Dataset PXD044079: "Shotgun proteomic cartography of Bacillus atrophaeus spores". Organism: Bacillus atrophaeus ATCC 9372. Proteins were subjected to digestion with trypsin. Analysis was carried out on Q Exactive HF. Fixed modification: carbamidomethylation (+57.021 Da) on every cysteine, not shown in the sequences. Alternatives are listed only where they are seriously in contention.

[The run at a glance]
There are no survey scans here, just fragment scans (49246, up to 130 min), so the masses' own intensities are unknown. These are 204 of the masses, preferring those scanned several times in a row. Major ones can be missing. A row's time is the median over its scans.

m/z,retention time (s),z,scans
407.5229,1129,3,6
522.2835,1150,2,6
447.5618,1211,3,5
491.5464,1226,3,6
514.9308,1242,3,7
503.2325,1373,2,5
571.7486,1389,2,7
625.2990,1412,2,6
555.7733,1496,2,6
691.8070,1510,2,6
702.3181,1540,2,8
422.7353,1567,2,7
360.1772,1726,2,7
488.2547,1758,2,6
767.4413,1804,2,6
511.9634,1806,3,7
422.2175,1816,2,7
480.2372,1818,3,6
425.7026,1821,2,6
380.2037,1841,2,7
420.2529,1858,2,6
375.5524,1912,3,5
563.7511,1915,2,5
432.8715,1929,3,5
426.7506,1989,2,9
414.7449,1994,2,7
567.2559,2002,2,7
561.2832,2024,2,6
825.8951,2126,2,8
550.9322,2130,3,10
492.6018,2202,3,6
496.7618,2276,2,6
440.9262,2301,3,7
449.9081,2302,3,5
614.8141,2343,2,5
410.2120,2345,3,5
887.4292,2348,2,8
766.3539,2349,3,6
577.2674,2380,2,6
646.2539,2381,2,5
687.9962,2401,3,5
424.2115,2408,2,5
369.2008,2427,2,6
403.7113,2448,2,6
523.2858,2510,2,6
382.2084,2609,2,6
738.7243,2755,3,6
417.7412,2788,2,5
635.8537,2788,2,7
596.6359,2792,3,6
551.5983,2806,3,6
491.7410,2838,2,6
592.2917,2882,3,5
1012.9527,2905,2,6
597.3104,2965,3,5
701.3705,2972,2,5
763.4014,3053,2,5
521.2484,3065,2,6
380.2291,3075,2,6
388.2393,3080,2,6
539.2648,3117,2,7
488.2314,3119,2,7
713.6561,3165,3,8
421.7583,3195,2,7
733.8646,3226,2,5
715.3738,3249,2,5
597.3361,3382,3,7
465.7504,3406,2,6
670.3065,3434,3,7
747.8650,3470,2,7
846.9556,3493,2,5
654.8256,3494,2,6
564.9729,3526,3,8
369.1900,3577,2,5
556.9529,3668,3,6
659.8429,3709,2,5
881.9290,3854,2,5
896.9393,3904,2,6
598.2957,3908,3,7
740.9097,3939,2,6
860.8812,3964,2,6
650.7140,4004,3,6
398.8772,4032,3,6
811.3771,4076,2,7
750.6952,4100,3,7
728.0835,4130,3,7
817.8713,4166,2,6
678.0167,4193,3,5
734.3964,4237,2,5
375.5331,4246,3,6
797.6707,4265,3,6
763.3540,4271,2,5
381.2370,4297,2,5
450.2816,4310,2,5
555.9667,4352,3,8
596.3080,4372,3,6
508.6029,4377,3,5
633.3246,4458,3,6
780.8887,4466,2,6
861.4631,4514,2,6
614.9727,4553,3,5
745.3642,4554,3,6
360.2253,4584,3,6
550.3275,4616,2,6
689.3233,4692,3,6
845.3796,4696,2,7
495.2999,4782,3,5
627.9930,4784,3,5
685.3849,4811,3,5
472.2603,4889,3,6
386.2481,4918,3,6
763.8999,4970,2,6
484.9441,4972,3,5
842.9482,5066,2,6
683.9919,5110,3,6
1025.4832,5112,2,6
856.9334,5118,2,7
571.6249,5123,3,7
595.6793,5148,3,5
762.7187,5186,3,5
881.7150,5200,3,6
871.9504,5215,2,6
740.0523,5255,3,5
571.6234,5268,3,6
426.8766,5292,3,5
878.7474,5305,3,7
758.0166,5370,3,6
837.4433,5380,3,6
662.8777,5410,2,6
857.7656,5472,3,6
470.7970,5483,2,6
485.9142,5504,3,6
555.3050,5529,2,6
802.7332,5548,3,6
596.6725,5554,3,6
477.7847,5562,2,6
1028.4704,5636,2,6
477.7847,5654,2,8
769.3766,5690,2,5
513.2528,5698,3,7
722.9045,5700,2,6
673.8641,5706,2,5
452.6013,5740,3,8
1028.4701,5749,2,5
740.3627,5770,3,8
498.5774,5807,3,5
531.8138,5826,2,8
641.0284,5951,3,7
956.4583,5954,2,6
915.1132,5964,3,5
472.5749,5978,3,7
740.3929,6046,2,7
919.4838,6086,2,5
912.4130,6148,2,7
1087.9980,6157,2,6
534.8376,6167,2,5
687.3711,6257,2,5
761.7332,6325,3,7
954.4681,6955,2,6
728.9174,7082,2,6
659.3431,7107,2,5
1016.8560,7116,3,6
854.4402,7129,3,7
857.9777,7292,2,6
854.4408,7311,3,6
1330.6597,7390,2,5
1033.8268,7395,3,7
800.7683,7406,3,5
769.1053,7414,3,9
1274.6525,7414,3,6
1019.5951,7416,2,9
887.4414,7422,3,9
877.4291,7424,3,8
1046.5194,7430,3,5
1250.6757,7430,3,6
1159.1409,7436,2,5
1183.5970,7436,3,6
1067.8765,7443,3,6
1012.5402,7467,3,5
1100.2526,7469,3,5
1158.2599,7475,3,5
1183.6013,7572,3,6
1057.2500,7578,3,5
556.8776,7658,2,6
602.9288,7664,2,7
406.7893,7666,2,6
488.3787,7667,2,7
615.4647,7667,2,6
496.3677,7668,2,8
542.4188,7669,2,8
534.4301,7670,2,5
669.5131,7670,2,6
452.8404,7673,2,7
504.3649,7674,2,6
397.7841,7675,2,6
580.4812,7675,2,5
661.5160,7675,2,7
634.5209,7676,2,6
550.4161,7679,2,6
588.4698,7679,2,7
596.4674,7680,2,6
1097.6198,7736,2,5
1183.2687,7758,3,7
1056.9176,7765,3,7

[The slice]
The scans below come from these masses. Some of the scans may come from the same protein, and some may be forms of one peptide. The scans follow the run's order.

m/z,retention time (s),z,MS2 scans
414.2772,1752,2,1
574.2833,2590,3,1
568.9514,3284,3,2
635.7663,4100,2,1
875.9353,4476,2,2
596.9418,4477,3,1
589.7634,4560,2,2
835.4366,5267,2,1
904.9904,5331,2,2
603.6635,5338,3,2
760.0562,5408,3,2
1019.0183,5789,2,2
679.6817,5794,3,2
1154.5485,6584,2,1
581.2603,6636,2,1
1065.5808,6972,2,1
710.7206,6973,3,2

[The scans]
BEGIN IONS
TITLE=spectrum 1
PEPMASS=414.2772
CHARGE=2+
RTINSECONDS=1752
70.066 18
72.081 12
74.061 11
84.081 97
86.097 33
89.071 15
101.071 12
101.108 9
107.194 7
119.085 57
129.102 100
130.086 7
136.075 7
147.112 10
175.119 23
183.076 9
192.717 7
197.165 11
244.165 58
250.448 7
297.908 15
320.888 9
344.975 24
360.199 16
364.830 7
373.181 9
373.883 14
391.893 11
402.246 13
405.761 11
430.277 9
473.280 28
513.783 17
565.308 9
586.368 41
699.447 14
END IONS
Ranked matches:
- KLLIANR, high
Protein: Biotin carboxylase (BATR1942_10485, A0ABN3ZAQ7)
Peak identities:
84.08: imm(K-NH3)
86.10: imm(L/I)
101.11: a1
175.12: y1
360.20: y3
405.76: prec-NH3²⁺
473.28: y4
586.37: y5
699.45: y6

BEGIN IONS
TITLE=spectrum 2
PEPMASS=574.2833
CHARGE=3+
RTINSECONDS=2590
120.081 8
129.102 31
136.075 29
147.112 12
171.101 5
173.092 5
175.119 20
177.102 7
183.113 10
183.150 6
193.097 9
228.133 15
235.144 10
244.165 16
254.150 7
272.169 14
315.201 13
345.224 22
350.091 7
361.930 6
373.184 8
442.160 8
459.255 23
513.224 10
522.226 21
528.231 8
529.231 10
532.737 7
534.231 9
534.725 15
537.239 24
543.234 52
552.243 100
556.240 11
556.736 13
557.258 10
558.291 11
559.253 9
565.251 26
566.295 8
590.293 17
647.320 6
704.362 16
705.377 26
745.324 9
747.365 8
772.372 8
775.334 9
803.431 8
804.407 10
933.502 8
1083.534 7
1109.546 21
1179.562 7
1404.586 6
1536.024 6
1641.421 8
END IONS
Ranked matches:
- INAENPSKNFM[Oxidation]PSAGK, fairly high
Protein: Biotin carboxylase (BATR1942_10485, A0ABN3ZAQ7)
Peak identities:
120.08: imm(F)
129.10: y1-H2O
147.11: y1
173.09: y4-NH3²⁺
228.13: b2
459.26: y5
558.29: y11-CH4SO²⁺
590.29: y11²⁺
647.32: y12²⁺
747.37: y14²⁺
1179.56: y11

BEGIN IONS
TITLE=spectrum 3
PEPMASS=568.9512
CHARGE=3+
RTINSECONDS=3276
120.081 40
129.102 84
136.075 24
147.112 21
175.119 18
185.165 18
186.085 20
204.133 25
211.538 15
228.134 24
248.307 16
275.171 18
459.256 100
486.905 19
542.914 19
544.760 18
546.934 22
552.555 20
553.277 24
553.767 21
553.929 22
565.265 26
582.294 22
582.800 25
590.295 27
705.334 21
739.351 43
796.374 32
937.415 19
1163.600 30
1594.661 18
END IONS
Against scan 2, the neutral mass is about 16.00 Da lighter. The peaks in common include scan 2's b2, y1 and y5. Moved by the same mass, divided by the ion's charge: scan 2's y11²⁺ to 582.29, y14²⁺ to 739.35.
Ranked matches:
- INAENPSKNFMPSAGK, high
Protein: Biotin carboxylase (BATR1942_10485, A0ABN3ZAQ7)
Peak identities:
120.08: imm(F)
129.10: y1-H2O
147.11: y1
186.09: int(NA)
204.13: y2
228.13: b2
275.17: y3
459.26: y5
582.29: y11²⁺
582.80: y11²⁺ M+1
590.30: y6
705.33: int(PSKNFM)
739.35: y14²⁺
796.37: y15²⁺
1163.60: y11

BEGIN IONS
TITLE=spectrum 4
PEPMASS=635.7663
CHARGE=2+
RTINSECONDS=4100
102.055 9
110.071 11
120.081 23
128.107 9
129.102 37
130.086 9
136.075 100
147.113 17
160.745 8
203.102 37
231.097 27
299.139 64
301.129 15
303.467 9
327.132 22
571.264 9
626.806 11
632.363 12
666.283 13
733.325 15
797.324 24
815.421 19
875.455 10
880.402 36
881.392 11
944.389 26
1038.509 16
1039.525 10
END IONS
Ranked matches:
- YYFMEM[Oxidation]NTR, fairly high
Protein: Biotin carboxylase (BATR1942_10485, A0ABN3ZAQ7)
Peak identities:
102.06: imm(E)
120.08: imm(F)
136.08: imm(Y)
299.14: a2
327.13: b2
666.28: y5
733.33: y6-CH4SO
797.32: y6
880.40: y7-CH4SO
944.39: y7

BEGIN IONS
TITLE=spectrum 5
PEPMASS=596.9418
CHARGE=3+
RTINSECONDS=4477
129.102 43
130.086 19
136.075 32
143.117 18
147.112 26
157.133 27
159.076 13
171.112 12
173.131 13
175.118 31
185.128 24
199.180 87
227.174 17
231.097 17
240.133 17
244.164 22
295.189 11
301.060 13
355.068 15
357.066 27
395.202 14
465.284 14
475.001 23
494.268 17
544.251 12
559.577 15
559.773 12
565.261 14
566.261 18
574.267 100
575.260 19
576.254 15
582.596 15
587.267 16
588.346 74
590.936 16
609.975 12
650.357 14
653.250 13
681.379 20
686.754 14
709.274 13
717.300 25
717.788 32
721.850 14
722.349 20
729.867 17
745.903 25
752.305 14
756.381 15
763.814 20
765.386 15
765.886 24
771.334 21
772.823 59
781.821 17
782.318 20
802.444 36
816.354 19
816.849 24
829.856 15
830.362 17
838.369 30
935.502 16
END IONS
Ranked matches:
- LLEHETFVSGEFNTK with a calcium ion in place of two protons (+37.947 Da) (unlocalised), low
Protein: Biotin carboxylase (BATR1942_10485, A0ABN3ZAQ7), if the peptide is right
Peak identities:
129.10: y1-H2O
130.09: y1-NH3
147.11: y1
199.18: a2
227.17: b2
576.25: b10²⁺
590.94: prec-H2O³⁺
717.30: y12²⁺
771.33: b13²⁺
772.82: y13-H2O²⁺
781.82: y13²⁺
782.32: y13²⁺ M+1
829.86: y14-NH3²⁺
830.36: y14-NH3²⁺ M+1
838.37: y14²⁺

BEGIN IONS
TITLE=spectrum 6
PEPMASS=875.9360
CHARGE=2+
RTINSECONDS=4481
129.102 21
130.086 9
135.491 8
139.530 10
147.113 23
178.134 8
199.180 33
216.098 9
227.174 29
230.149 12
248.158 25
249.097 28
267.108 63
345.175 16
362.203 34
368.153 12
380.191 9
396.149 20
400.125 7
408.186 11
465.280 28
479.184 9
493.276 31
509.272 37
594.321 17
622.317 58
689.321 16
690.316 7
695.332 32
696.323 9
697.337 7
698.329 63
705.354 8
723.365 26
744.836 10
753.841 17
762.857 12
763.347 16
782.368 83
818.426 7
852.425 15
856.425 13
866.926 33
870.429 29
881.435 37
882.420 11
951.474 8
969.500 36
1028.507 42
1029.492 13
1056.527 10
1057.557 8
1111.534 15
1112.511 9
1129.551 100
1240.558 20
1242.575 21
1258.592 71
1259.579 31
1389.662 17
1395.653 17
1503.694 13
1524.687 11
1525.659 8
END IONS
Ranked matches:
- LLEHETFVSGEFNTK, high
Protein: Biotin carboxylase (BATR1942_10485, A0ABN3ZAQ7)
Peak identities:
129.10: y1-H2O
130.09: y1-NH3
147.11: y1
199.18: a2
216.10: int(NT)
227.17: b2
230.15: y2-H2O
248.16: y2
249.10: int(EH-H2O)
267.11: int(EH)
345.18: y3-NH3
362.20: y3
368.15: int(HET)
380.19: int(LEH)
396.15: int(EHE)
465.28: a4
493.28: b4
509.27: y4
594.32: a5
622.32: b5
689.32: y12-H2O²⁺
695.33: y6
698.33: y12²⁺
705.35: b6-H2O
723.37: b6
753.84: y13-H2O²⁺
762.86: y13²⁺
782.37: y7
852.43: b7-H2O
866.93: prec-H2O²⁺
870.43: b7
881.44: y8
969.50: b8
1028.51: y9
1056.53: b9
1111.53: y10-H2O
1112.51: y10-NH3
1129.55: y10
1258.59: y11
1389.66: b12
1395.65: y12
1503.69: b13
1524.69: y13

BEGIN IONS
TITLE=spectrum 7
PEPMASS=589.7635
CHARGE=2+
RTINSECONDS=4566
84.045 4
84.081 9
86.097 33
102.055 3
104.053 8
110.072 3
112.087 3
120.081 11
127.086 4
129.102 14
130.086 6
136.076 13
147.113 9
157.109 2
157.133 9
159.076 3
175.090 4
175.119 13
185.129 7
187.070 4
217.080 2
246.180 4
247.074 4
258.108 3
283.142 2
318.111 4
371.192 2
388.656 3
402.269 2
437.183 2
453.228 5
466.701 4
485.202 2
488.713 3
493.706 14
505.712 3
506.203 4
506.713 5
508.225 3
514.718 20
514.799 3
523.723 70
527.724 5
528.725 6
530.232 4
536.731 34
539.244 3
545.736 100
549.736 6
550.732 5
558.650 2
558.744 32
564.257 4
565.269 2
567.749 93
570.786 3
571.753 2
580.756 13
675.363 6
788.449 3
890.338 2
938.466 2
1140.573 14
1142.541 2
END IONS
Ranked matches: unknown

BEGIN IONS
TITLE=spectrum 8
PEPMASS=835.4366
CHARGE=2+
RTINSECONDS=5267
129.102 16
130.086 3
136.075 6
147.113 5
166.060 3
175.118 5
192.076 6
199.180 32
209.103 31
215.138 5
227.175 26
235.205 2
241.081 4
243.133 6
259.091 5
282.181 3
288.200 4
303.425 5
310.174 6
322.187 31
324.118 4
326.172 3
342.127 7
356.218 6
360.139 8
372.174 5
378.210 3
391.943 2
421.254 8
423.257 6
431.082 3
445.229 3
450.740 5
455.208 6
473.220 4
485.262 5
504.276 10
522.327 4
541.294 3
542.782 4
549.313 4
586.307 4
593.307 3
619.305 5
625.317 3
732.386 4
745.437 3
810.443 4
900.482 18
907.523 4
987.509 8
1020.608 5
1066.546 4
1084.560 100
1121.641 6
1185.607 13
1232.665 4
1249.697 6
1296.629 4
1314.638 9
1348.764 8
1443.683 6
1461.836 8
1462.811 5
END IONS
Ranked matches:
- LLEETPSPALDSEIR, high
Protein: Biotin carboxylase (BATR1942_10485, A0ABN3ZAQ7)
Peak identities:
175.12: y1
199.18: a2
215.14: int(LE-CO)
227.18: b2
241.08: int(EE-H2O)
243.13: int(LE)
259.09: int(EE)
282.18: int(PAL)
288.20: y2
342.13: int(EET-H2O)
356.22: b3
360.14: int(EET)
372.17: int(LEE)
450.74: y8²⁺
473.22: int(LEET)
485.26: b4
504.28: y4
542.78: y10²⁺
586.31: b5
593.31: y11²⁺
619.31: y5
732.39: y6
900.48: y8
987.51: y9
1066.55: y10-H2O
1084.56: y10
1185.61: y11
1296.63: y12-H2O
1314.64: y12
1443.68: y13
Probable co-eluting peptide: AHLVQTIGNTIVLYK, 2+, precursor 835.49. Ions: y1 147.11, b2 209.10, y2 310.17, b3 322.19, b4 421.25, y3 423.26, y4 522.33, b5 549.31, y8 907.52, y9 1020.61

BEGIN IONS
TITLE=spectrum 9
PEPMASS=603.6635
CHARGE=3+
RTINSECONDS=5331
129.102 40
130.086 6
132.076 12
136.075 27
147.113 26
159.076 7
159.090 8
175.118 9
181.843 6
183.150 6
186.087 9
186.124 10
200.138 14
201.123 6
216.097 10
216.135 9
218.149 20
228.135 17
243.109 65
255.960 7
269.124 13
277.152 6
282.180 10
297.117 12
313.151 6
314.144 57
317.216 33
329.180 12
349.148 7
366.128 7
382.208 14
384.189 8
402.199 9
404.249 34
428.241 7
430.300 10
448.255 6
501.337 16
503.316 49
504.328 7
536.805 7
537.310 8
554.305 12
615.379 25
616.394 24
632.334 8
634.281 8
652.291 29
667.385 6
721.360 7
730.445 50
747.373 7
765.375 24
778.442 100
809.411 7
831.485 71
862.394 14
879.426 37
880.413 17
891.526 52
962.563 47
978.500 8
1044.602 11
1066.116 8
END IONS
Ranked matches:
- ASKDSYLNVTNIVSVAK, high
Protein: Biotin carboxylase (BATR1942_10485, A0ABN3ZAQ7)
Peak identities:
129.10: y1-H2O
130.09: y1-NH3
136.08: imm(Y)
147.11: y1
159.08: b2
200.14: y2-H2O
201.12: y2-NH3
216.10: int(TN)
216.14: int(SK)
218.15: y2
228.14: int(LN)
277.15: int(YL)
317.22: y3
329.18: int(TNI)
366.13: int(DSY)
384.19: b4-H2O
402.20: b4
404.25: y4
503.32: y5
616.39: y6
634.28: b6-H2O
652.29: b6
730.45: y7
747.37: b7-H2O
765.38: b7
831.49: y8
862.39: b8-NH3
879.43: b8
978.50: b9
1044.60: y10
Probable co-eluting peptide: GGQAIYNALGLK, 2+, precursor 602.84. Ions: b3 243.11, b4 314.14, y4 430.30, y5 501.34, y6 615.38, y7 778.44, y8 891.53, y9 962.56

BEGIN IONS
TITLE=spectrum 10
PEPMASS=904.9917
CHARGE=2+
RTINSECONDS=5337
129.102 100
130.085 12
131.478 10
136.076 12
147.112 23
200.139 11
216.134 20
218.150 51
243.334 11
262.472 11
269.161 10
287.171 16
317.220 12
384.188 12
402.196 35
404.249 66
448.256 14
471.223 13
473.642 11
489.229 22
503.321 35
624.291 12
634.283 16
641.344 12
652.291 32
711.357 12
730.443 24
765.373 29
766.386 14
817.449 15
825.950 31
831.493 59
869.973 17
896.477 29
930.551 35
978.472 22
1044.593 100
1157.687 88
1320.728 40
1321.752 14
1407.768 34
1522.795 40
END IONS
The same neutral mass as scan 9, at another charge and at about the same time. Shared peaks include scan 9's y1, y2, y3, y4, y5, y7, y8 and y10.
Ranked matches:
- ASKDSYLNVTNIVSVAK, high
Protein: Biotin carboxylase (BATR1942_10485, A0ABN3ZAQ7)
Peak identities:
129.10: y1-H2O
130.09: y1-NH3
136.08: imm(Y)
147.11: y1
200.14: y2-H2O
216.13: int(SK)
218.15: y2
269.16: b3-H2O
287.17: b3
317.22: y3
384.19: b4-H2O
402.20: b4
404.25: y4
471.22: b5-H2O
489.23: b5
503.32: y5
634.28: b6-H2O
652.29: b6
730.44: y7
765.37: b7
817.45: y15-NH3²⁺
825.95: y15²⁺
831.49: y8
896.48: prec-NH3²⁺
930.55: y9
978.47: b9
1044.59: y10
1157.69: y11
1320.73: y12
1407.77: y13
1522.80: y14

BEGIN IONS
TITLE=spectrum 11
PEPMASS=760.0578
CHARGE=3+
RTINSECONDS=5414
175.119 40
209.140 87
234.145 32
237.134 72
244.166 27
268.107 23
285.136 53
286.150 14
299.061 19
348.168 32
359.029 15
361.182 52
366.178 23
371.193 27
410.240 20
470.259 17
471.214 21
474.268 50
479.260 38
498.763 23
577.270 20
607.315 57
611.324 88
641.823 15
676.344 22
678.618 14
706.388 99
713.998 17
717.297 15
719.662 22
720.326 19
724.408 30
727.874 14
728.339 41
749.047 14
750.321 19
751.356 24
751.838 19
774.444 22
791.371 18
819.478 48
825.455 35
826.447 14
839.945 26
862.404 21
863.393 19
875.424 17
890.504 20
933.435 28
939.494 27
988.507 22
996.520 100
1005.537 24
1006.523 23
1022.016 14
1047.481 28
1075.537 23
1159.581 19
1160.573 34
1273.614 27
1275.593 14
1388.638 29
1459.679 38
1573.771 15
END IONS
Ranked matches:
- HVEIQVLADNYGNTIHLGER, high
Protein: Biotin carboxylase (BATR1942_10485, A0ABN3ZAQ7)
Peak identities:
175.12: y1
209.14: a2
237.13: b2
286.15: y2-H2O
348.17: b3-H2O
361.18: y3
366.18: b3
371.19: int(EIQ)
410.24: b7²⁺
470.26: y8²⁺
474.27: y4
479.26: b4
498.76: y9²⁺
607.32: b5
611.32: y5
641.82: b11²⁺
706.39: b6
724.41: y6
819.48: b7
825.46: y7
890.50: b8
939.49: y8
988.51: b9-NH3
996.52: y9
1005.54: b9
1159.58: y10
1273.61: y11
1388.64: y12
1459.68: y13

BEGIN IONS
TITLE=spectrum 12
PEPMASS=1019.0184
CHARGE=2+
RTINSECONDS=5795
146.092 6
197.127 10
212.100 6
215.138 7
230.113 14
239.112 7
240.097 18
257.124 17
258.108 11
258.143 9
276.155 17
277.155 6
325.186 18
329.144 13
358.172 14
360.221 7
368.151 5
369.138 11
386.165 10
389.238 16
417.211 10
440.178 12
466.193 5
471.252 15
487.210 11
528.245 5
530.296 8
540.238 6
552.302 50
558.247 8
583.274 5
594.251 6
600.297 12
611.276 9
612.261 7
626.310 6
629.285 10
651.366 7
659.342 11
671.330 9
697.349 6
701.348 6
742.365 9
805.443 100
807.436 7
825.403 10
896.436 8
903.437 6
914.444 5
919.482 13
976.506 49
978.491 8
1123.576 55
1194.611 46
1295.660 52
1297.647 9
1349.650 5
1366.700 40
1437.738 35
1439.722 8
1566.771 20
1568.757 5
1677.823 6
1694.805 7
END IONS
Ranked matches:
- ITQQEAATAFGNPGVYIEK, high
Protein: Biotin carboxylase (BATR1942_10485, A0ABN3ZAQ7)
Peak identities:
197.13: b2-H2O
212.10: int(NP)
215.14: b2
230.11: int(TQ)
240.10: int(QE-H2O)
257.12: int(QQ)
258.11: int(QE)
258.14: y2-H2O
276.16: y2
277.16: int(YI)
325.19: b3-H2O
329.14: int(QEA)
358.17: int(TQQ)
386.17: int(QQE)
389.24: y3
417.21: int(PGVY)
471.25: b4
487.21: int(TQQE)
530.30: int(PGVYI)
552.30: y4
583.27: b5-NH3
600.30: b5
651.37: y5
659.34: int(PGVYIE)
671.33: b6
742.37: b7
805.44: y7
825.40: b8-H2O
896.44: b9-H2O
903.44: y17-NH3²⁺
914.44: b9
919.48: y8
976.51: y9
1123.58: y10
1194.61: y11
1295.66: y12
1349.65: y13-NH3
1366.70: y13
1437.74: y14
1566.77: y15
1677.82: y16-NH3

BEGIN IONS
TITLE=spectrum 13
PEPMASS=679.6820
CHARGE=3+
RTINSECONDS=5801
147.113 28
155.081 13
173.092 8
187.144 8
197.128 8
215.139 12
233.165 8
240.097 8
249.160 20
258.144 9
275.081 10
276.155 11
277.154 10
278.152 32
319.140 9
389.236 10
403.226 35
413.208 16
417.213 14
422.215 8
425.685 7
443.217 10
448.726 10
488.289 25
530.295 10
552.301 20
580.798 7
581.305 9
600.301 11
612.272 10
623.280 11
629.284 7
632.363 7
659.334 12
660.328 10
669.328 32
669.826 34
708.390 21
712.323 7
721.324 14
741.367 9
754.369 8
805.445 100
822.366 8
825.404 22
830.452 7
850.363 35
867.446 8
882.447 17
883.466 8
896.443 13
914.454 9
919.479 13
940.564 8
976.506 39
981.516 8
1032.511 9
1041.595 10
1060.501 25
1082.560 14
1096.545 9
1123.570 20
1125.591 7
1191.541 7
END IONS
The same neutral mass as scan 12, at another charge and at about the same time. Recurring here: that scan's b9, y2, y3, y4, y7, y8, y9 and y10.
Ranked matches:
- ITQQEAATAFGNPGVYIEK, high
Protein: Biotin carboxylase (BATR1942_10485, A0ABN3ZAQ7)
Peak identities:
147.11: y1
155.08: int(PG)
173.09: int(AT)
187.14: a2
197.13: b2-H2O
215.14: b2
249.16: int(YI-CO)
258.14: y2-H2O
276.16: y2
277.15: int(YI)
319.14: int(FGN)
389.24: y3
403.23: y7²⁺
417.21: int(PGVY)
530.30: int(PGVYI)
552.30: y4
600.30: b5
659.33: int(PGVYIE)
708.39: y6
805.45: y7
825.40: b8-H2O
896.44: b9-H2O
914.45: b9
919.48: y8
976.51: y9
1123.57: y10

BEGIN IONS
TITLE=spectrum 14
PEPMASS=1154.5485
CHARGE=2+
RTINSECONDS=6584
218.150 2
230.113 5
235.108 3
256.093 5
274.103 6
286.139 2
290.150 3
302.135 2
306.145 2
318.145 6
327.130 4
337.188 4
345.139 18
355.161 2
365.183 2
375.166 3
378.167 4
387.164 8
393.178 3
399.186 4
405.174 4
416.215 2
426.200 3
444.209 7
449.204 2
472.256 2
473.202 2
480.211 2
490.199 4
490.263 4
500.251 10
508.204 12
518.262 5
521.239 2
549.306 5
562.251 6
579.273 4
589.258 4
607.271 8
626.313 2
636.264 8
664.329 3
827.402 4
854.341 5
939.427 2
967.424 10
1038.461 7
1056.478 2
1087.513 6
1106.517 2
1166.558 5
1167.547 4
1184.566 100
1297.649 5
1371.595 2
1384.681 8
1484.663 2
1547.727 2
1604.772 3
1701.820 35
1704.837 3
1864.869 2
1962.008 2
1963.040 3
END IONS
Ranked matches:
- VDSAAYPGYSIPPYYDSMIAK, high
Protein: Biotin carboxylase (BATR1942_10485, A0ABN3ZAQ7)
Peak identities:
218.15: y2
230.11: int(SAA)
235.11: int(AY)
256.09: int(DSA-H2O)
274.10: int(DSA)
302.14: b3
306.15: int(AAY)
318.15: int(YPG)
345.14: int(DSAA)
355.16: b4-H2O
393.18: int(SAAY)
405.17: int(PGYS)
416.22: a5
426.20: b5-H2O
444.21: b5
518.26: int(PGYSI)
521.24: int(PPYY)
549.31: y5
589.26: b6-H2O
607.27: b6
636.26: int(PPYYD)
664.33: y6
827.40: y7
1087.51: y9
1106.52: b11-H2O
1166.56: y10-H2O
1167.55: y10-NH3
1184.57: y10
1297.65: y11
1384.68: y12
1604.77: y14
1701.82: y15
1864.87: y16

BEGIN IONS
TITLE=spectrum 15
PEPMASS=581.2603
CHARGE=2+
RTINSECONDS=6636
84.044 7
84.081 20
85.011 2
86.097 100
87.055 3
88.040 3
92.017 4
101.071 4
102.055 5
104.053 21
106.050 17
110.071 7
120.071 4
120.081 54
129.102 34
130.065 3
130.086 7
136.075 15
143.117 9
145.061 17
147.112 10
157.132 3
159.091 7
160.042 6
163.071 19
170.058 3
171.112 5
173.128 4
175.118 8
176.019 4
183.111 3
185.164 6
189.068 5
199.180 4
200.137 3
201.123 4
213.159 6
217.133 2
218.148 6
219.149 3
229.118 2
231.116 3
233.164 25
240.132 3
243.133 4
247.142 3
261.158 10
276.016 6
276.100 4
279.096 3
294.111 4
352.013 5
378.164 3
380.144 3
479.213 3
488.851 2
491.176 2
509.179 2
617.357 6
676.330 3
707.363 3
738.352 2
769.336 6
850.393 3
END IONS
Ranked matches:
- FLETYDVMGS, high
Protein: Biotin carboxylase (BATR1942_10485, A0ABN3ZAQ7)
Peak identities:
84.04: imm(E-H2O)
86.10: imm(L/I)
88.04: y1-H2O
102.06: imm(E)
104.05: imm(M)
106.05: y1
120.08: imm(F)
136.08: imm(Y)
145.06: y2-H2O
163.07: y2
189.07: int(MG)
231.12: int(VM)
233.16: a2
243.13: int(LE)
261.16: b2
276.10: y3-H2O
279.10: int(YD)
294.11: y3
378.16: int(YDV)
380.14: int(TYD)
479.21: int(TYDV)
769.34: b6
850.39: b7-H2O

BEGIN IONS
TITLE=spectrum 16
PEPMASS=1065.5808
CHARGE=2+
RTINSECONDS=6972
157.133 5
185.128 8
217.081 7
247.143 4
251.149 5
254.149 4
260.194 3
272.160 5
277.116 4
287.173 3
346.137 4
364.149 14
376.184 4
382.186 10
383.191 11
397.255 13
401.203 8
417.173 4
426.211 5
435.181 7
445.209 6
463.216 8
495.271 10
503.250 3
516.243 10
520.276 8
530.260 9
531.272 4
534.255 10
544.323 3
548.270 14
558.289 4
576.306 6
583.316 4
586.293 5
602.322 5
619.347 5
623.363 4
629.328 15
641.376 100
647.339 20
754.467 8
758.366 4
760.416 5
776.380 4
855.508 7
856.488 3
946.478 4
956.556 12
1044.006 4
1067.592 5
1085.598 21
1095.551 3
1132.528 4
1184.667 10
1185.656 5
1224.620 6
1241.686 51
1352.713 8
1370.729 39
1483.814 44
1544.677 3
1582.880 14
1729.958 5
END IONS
Ranked matches:
- ALSEFVIEGVETTIPFHLK, high
Protein: Biotin carboxylase (BATR1942_10485, A0ABN3ZAQ7)
Peak identities:
157.13: a2
185.13: b2
217.08: int(SE)
247.14: int(FV)
251.15: int(HL)
254.15: b3-H2O
260.19: y2
272.16: b3
277.12: int(EF)
346.14: int(SEF-H2O)
364.15: int(SEF)
376.18: int(EFV)
382.19: int(PFH)
383.19: b4-H2O
397.26: y3
401.20: b4
463.22: int(SEFV)
495.27: int(IPFH)
520.28: a5
530.26: b5-H2O
544.32: y4
548.27: b5
619.35: a6
629.33: b6-H2O
641.38: y5
647.34: b6
754.47: y6
760.42: b7
855.51: y7
946.48: b9
956.56: y8
1067.59: y9-H2O
1085.60: y9
1184.67: y10
1241.69: y11
1352.71: y12-H2O
1370.73: y12
1483.81: y13
1582.88: y14
1729.96: y15

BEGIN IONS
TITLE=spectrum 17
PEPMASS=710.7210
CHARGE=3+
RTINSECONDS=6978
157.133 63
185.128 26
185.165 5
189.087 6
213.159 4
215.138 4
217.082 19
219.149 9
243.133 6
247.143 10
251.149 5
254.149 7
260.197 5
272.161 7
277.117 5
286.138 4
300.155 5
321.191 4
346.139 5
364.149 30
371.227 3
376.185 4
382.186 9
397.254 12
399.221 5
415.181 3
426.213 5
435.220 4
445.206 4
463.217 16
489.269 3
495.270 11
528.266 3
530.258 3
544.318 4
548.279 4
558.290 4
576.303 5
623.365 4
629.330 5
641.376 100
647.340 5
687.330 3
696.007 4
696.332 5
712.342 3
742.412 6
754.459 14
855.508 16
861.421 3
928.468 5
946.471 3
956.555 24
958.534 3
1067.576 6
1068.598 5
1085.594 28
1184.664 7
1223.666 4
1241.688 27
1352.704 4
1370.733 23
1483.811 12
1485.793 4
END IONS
Same neutral mass as scan 16, at another charge and at about the same time. Recurring here: that scan's y6, y7, y8, y9, y10, y11, y12 and y13.
Ranked matches:
- ALSEFVIEGVETTIPFHLK, high
Protein: Biotin carboxylase (BATR1942_10485, A0ABN3ZAQ7)
Peak identities:
157.13: a2
185.13: b2
185.17: int(VI-CO)
189.09: int(SE-CO)
213.16: int(VI)
215.14: int(TI)
217.08: int(SE)
219.15: int(FV-CO)
243.13: int(IE)
247.14: int(FV)
251.15: int(HL)
254.15: b3-H2O
260.20: y2
272.16: b3
277.12: int(EF)
286.14: int(EGV)
300.16: int(IEG)
321.19: y5²⁺
346.14: int(SEF-H2O)
364.15: int(SEF)
376.19: int(EFV)
382.19: int(PFH)
397.25: y3
399.22: int(VIEG)
415.18: int(EGVE)
463.22: int(SEFV)
489.27: int(EFVI)
495.27: int(IPFH)
530.26: b5-H2O
544.32: y4
629.33: b6-H2O
641.38: y5
647.34: b6
742.41: y13²⁺
754.46: y6
855.51: y7
928.47: b9-H2O
956.56: y8
1067.58: y9-H2O
1085.59: y9
1184.66: y10
1223.67: y11-H2O
1241.69: y11
1352.70: y12-H2O
1370.73: y12
1483.81: y13

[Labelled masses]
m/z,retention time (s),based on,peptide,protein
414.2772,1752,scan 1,KLLIANR,Biotin carboxylase (A0ABN3ZAQ7)
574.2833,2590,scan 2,INAENPSKNFM[Oxidation]PSAGK,Biotin carboxylase (A0ABN3ZAQ7)
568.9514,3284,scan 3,INAENPSKNFMPSAGK,Biotin carboxylase (A0ABN3ZAQ7)
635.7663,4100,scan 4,YYFMEM[Oxidation]NTR,Biotin carboxylase (A0ABN3ZAQ7)
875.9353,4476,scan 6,LLEHETFVSGEFNTK,Biotin carboxylase (A0ABN3ZAQ7)
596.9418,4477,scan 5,LLEHETFVSGEFNTK with a calcium ion in place of two protons (+37.947 Da) (unlocalised) (only a guess),"Biotin carboxylase (A0ABN3ZAQ7), if the peptide is right"
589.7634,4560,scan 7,unknown,-
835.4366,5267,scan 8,LLEETPSPALDSEIR,Biotin carboxylase (A0ABN3ZAQ7)
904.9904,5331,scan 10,ASKDSYLNVTNIVSVAK,Biotin carboxylase (A0ABN3ZAQ7)
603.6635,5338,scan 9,ASKDSYLNVTNIVSVAK,Biotin carboxylase (A0ABN3ZAQ7)
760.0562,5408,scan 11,HVEIQVLADNYGNTIHLGER,Biotin carboxylase (A0ABN3ZAQ7)
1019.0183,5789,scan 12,ITQQEAATAFGNPGVYIEK,Biotin carboxylase (A0ABN3ZAQ7)
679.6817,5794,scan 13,ITQQEAATAFGNPGVYIEK,Biotin carboxylase (A0ABN3ZAQ7)
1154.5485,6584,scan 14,VDSAAYPGYSIPPYYDSMIAK,Biotin carboxylase (A0ABN3ZAQ7)
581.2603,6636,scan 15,FLETYDVMGS,Biotin carboxylase (A0ABN3ZAQ7)
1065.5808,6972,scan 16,ALSEFVIEGVETTIPFHLK,Biotin carboxylase (A0ABN3ZAQ7)
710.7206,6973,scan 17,ALSEFVIEGVETTIPFHLK,Biotin carboxylase (A0ABN3ZAQ7)

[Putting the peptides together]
- Scans 1, 2, 3, 4, 6, 8, 9, 10, 11, 12, 13, 14, 15, 16 and 17: 11 peptides of Biotin carboxylase (BATR1942_10485, A0ABN3ZAQ7). These scans cover residues 4-10, 55-71, 183-201, 208-227, 238-252, 285-293, 340-355, 369-389 and 407-450 of its 450 residues. Scan 5 may belong here too.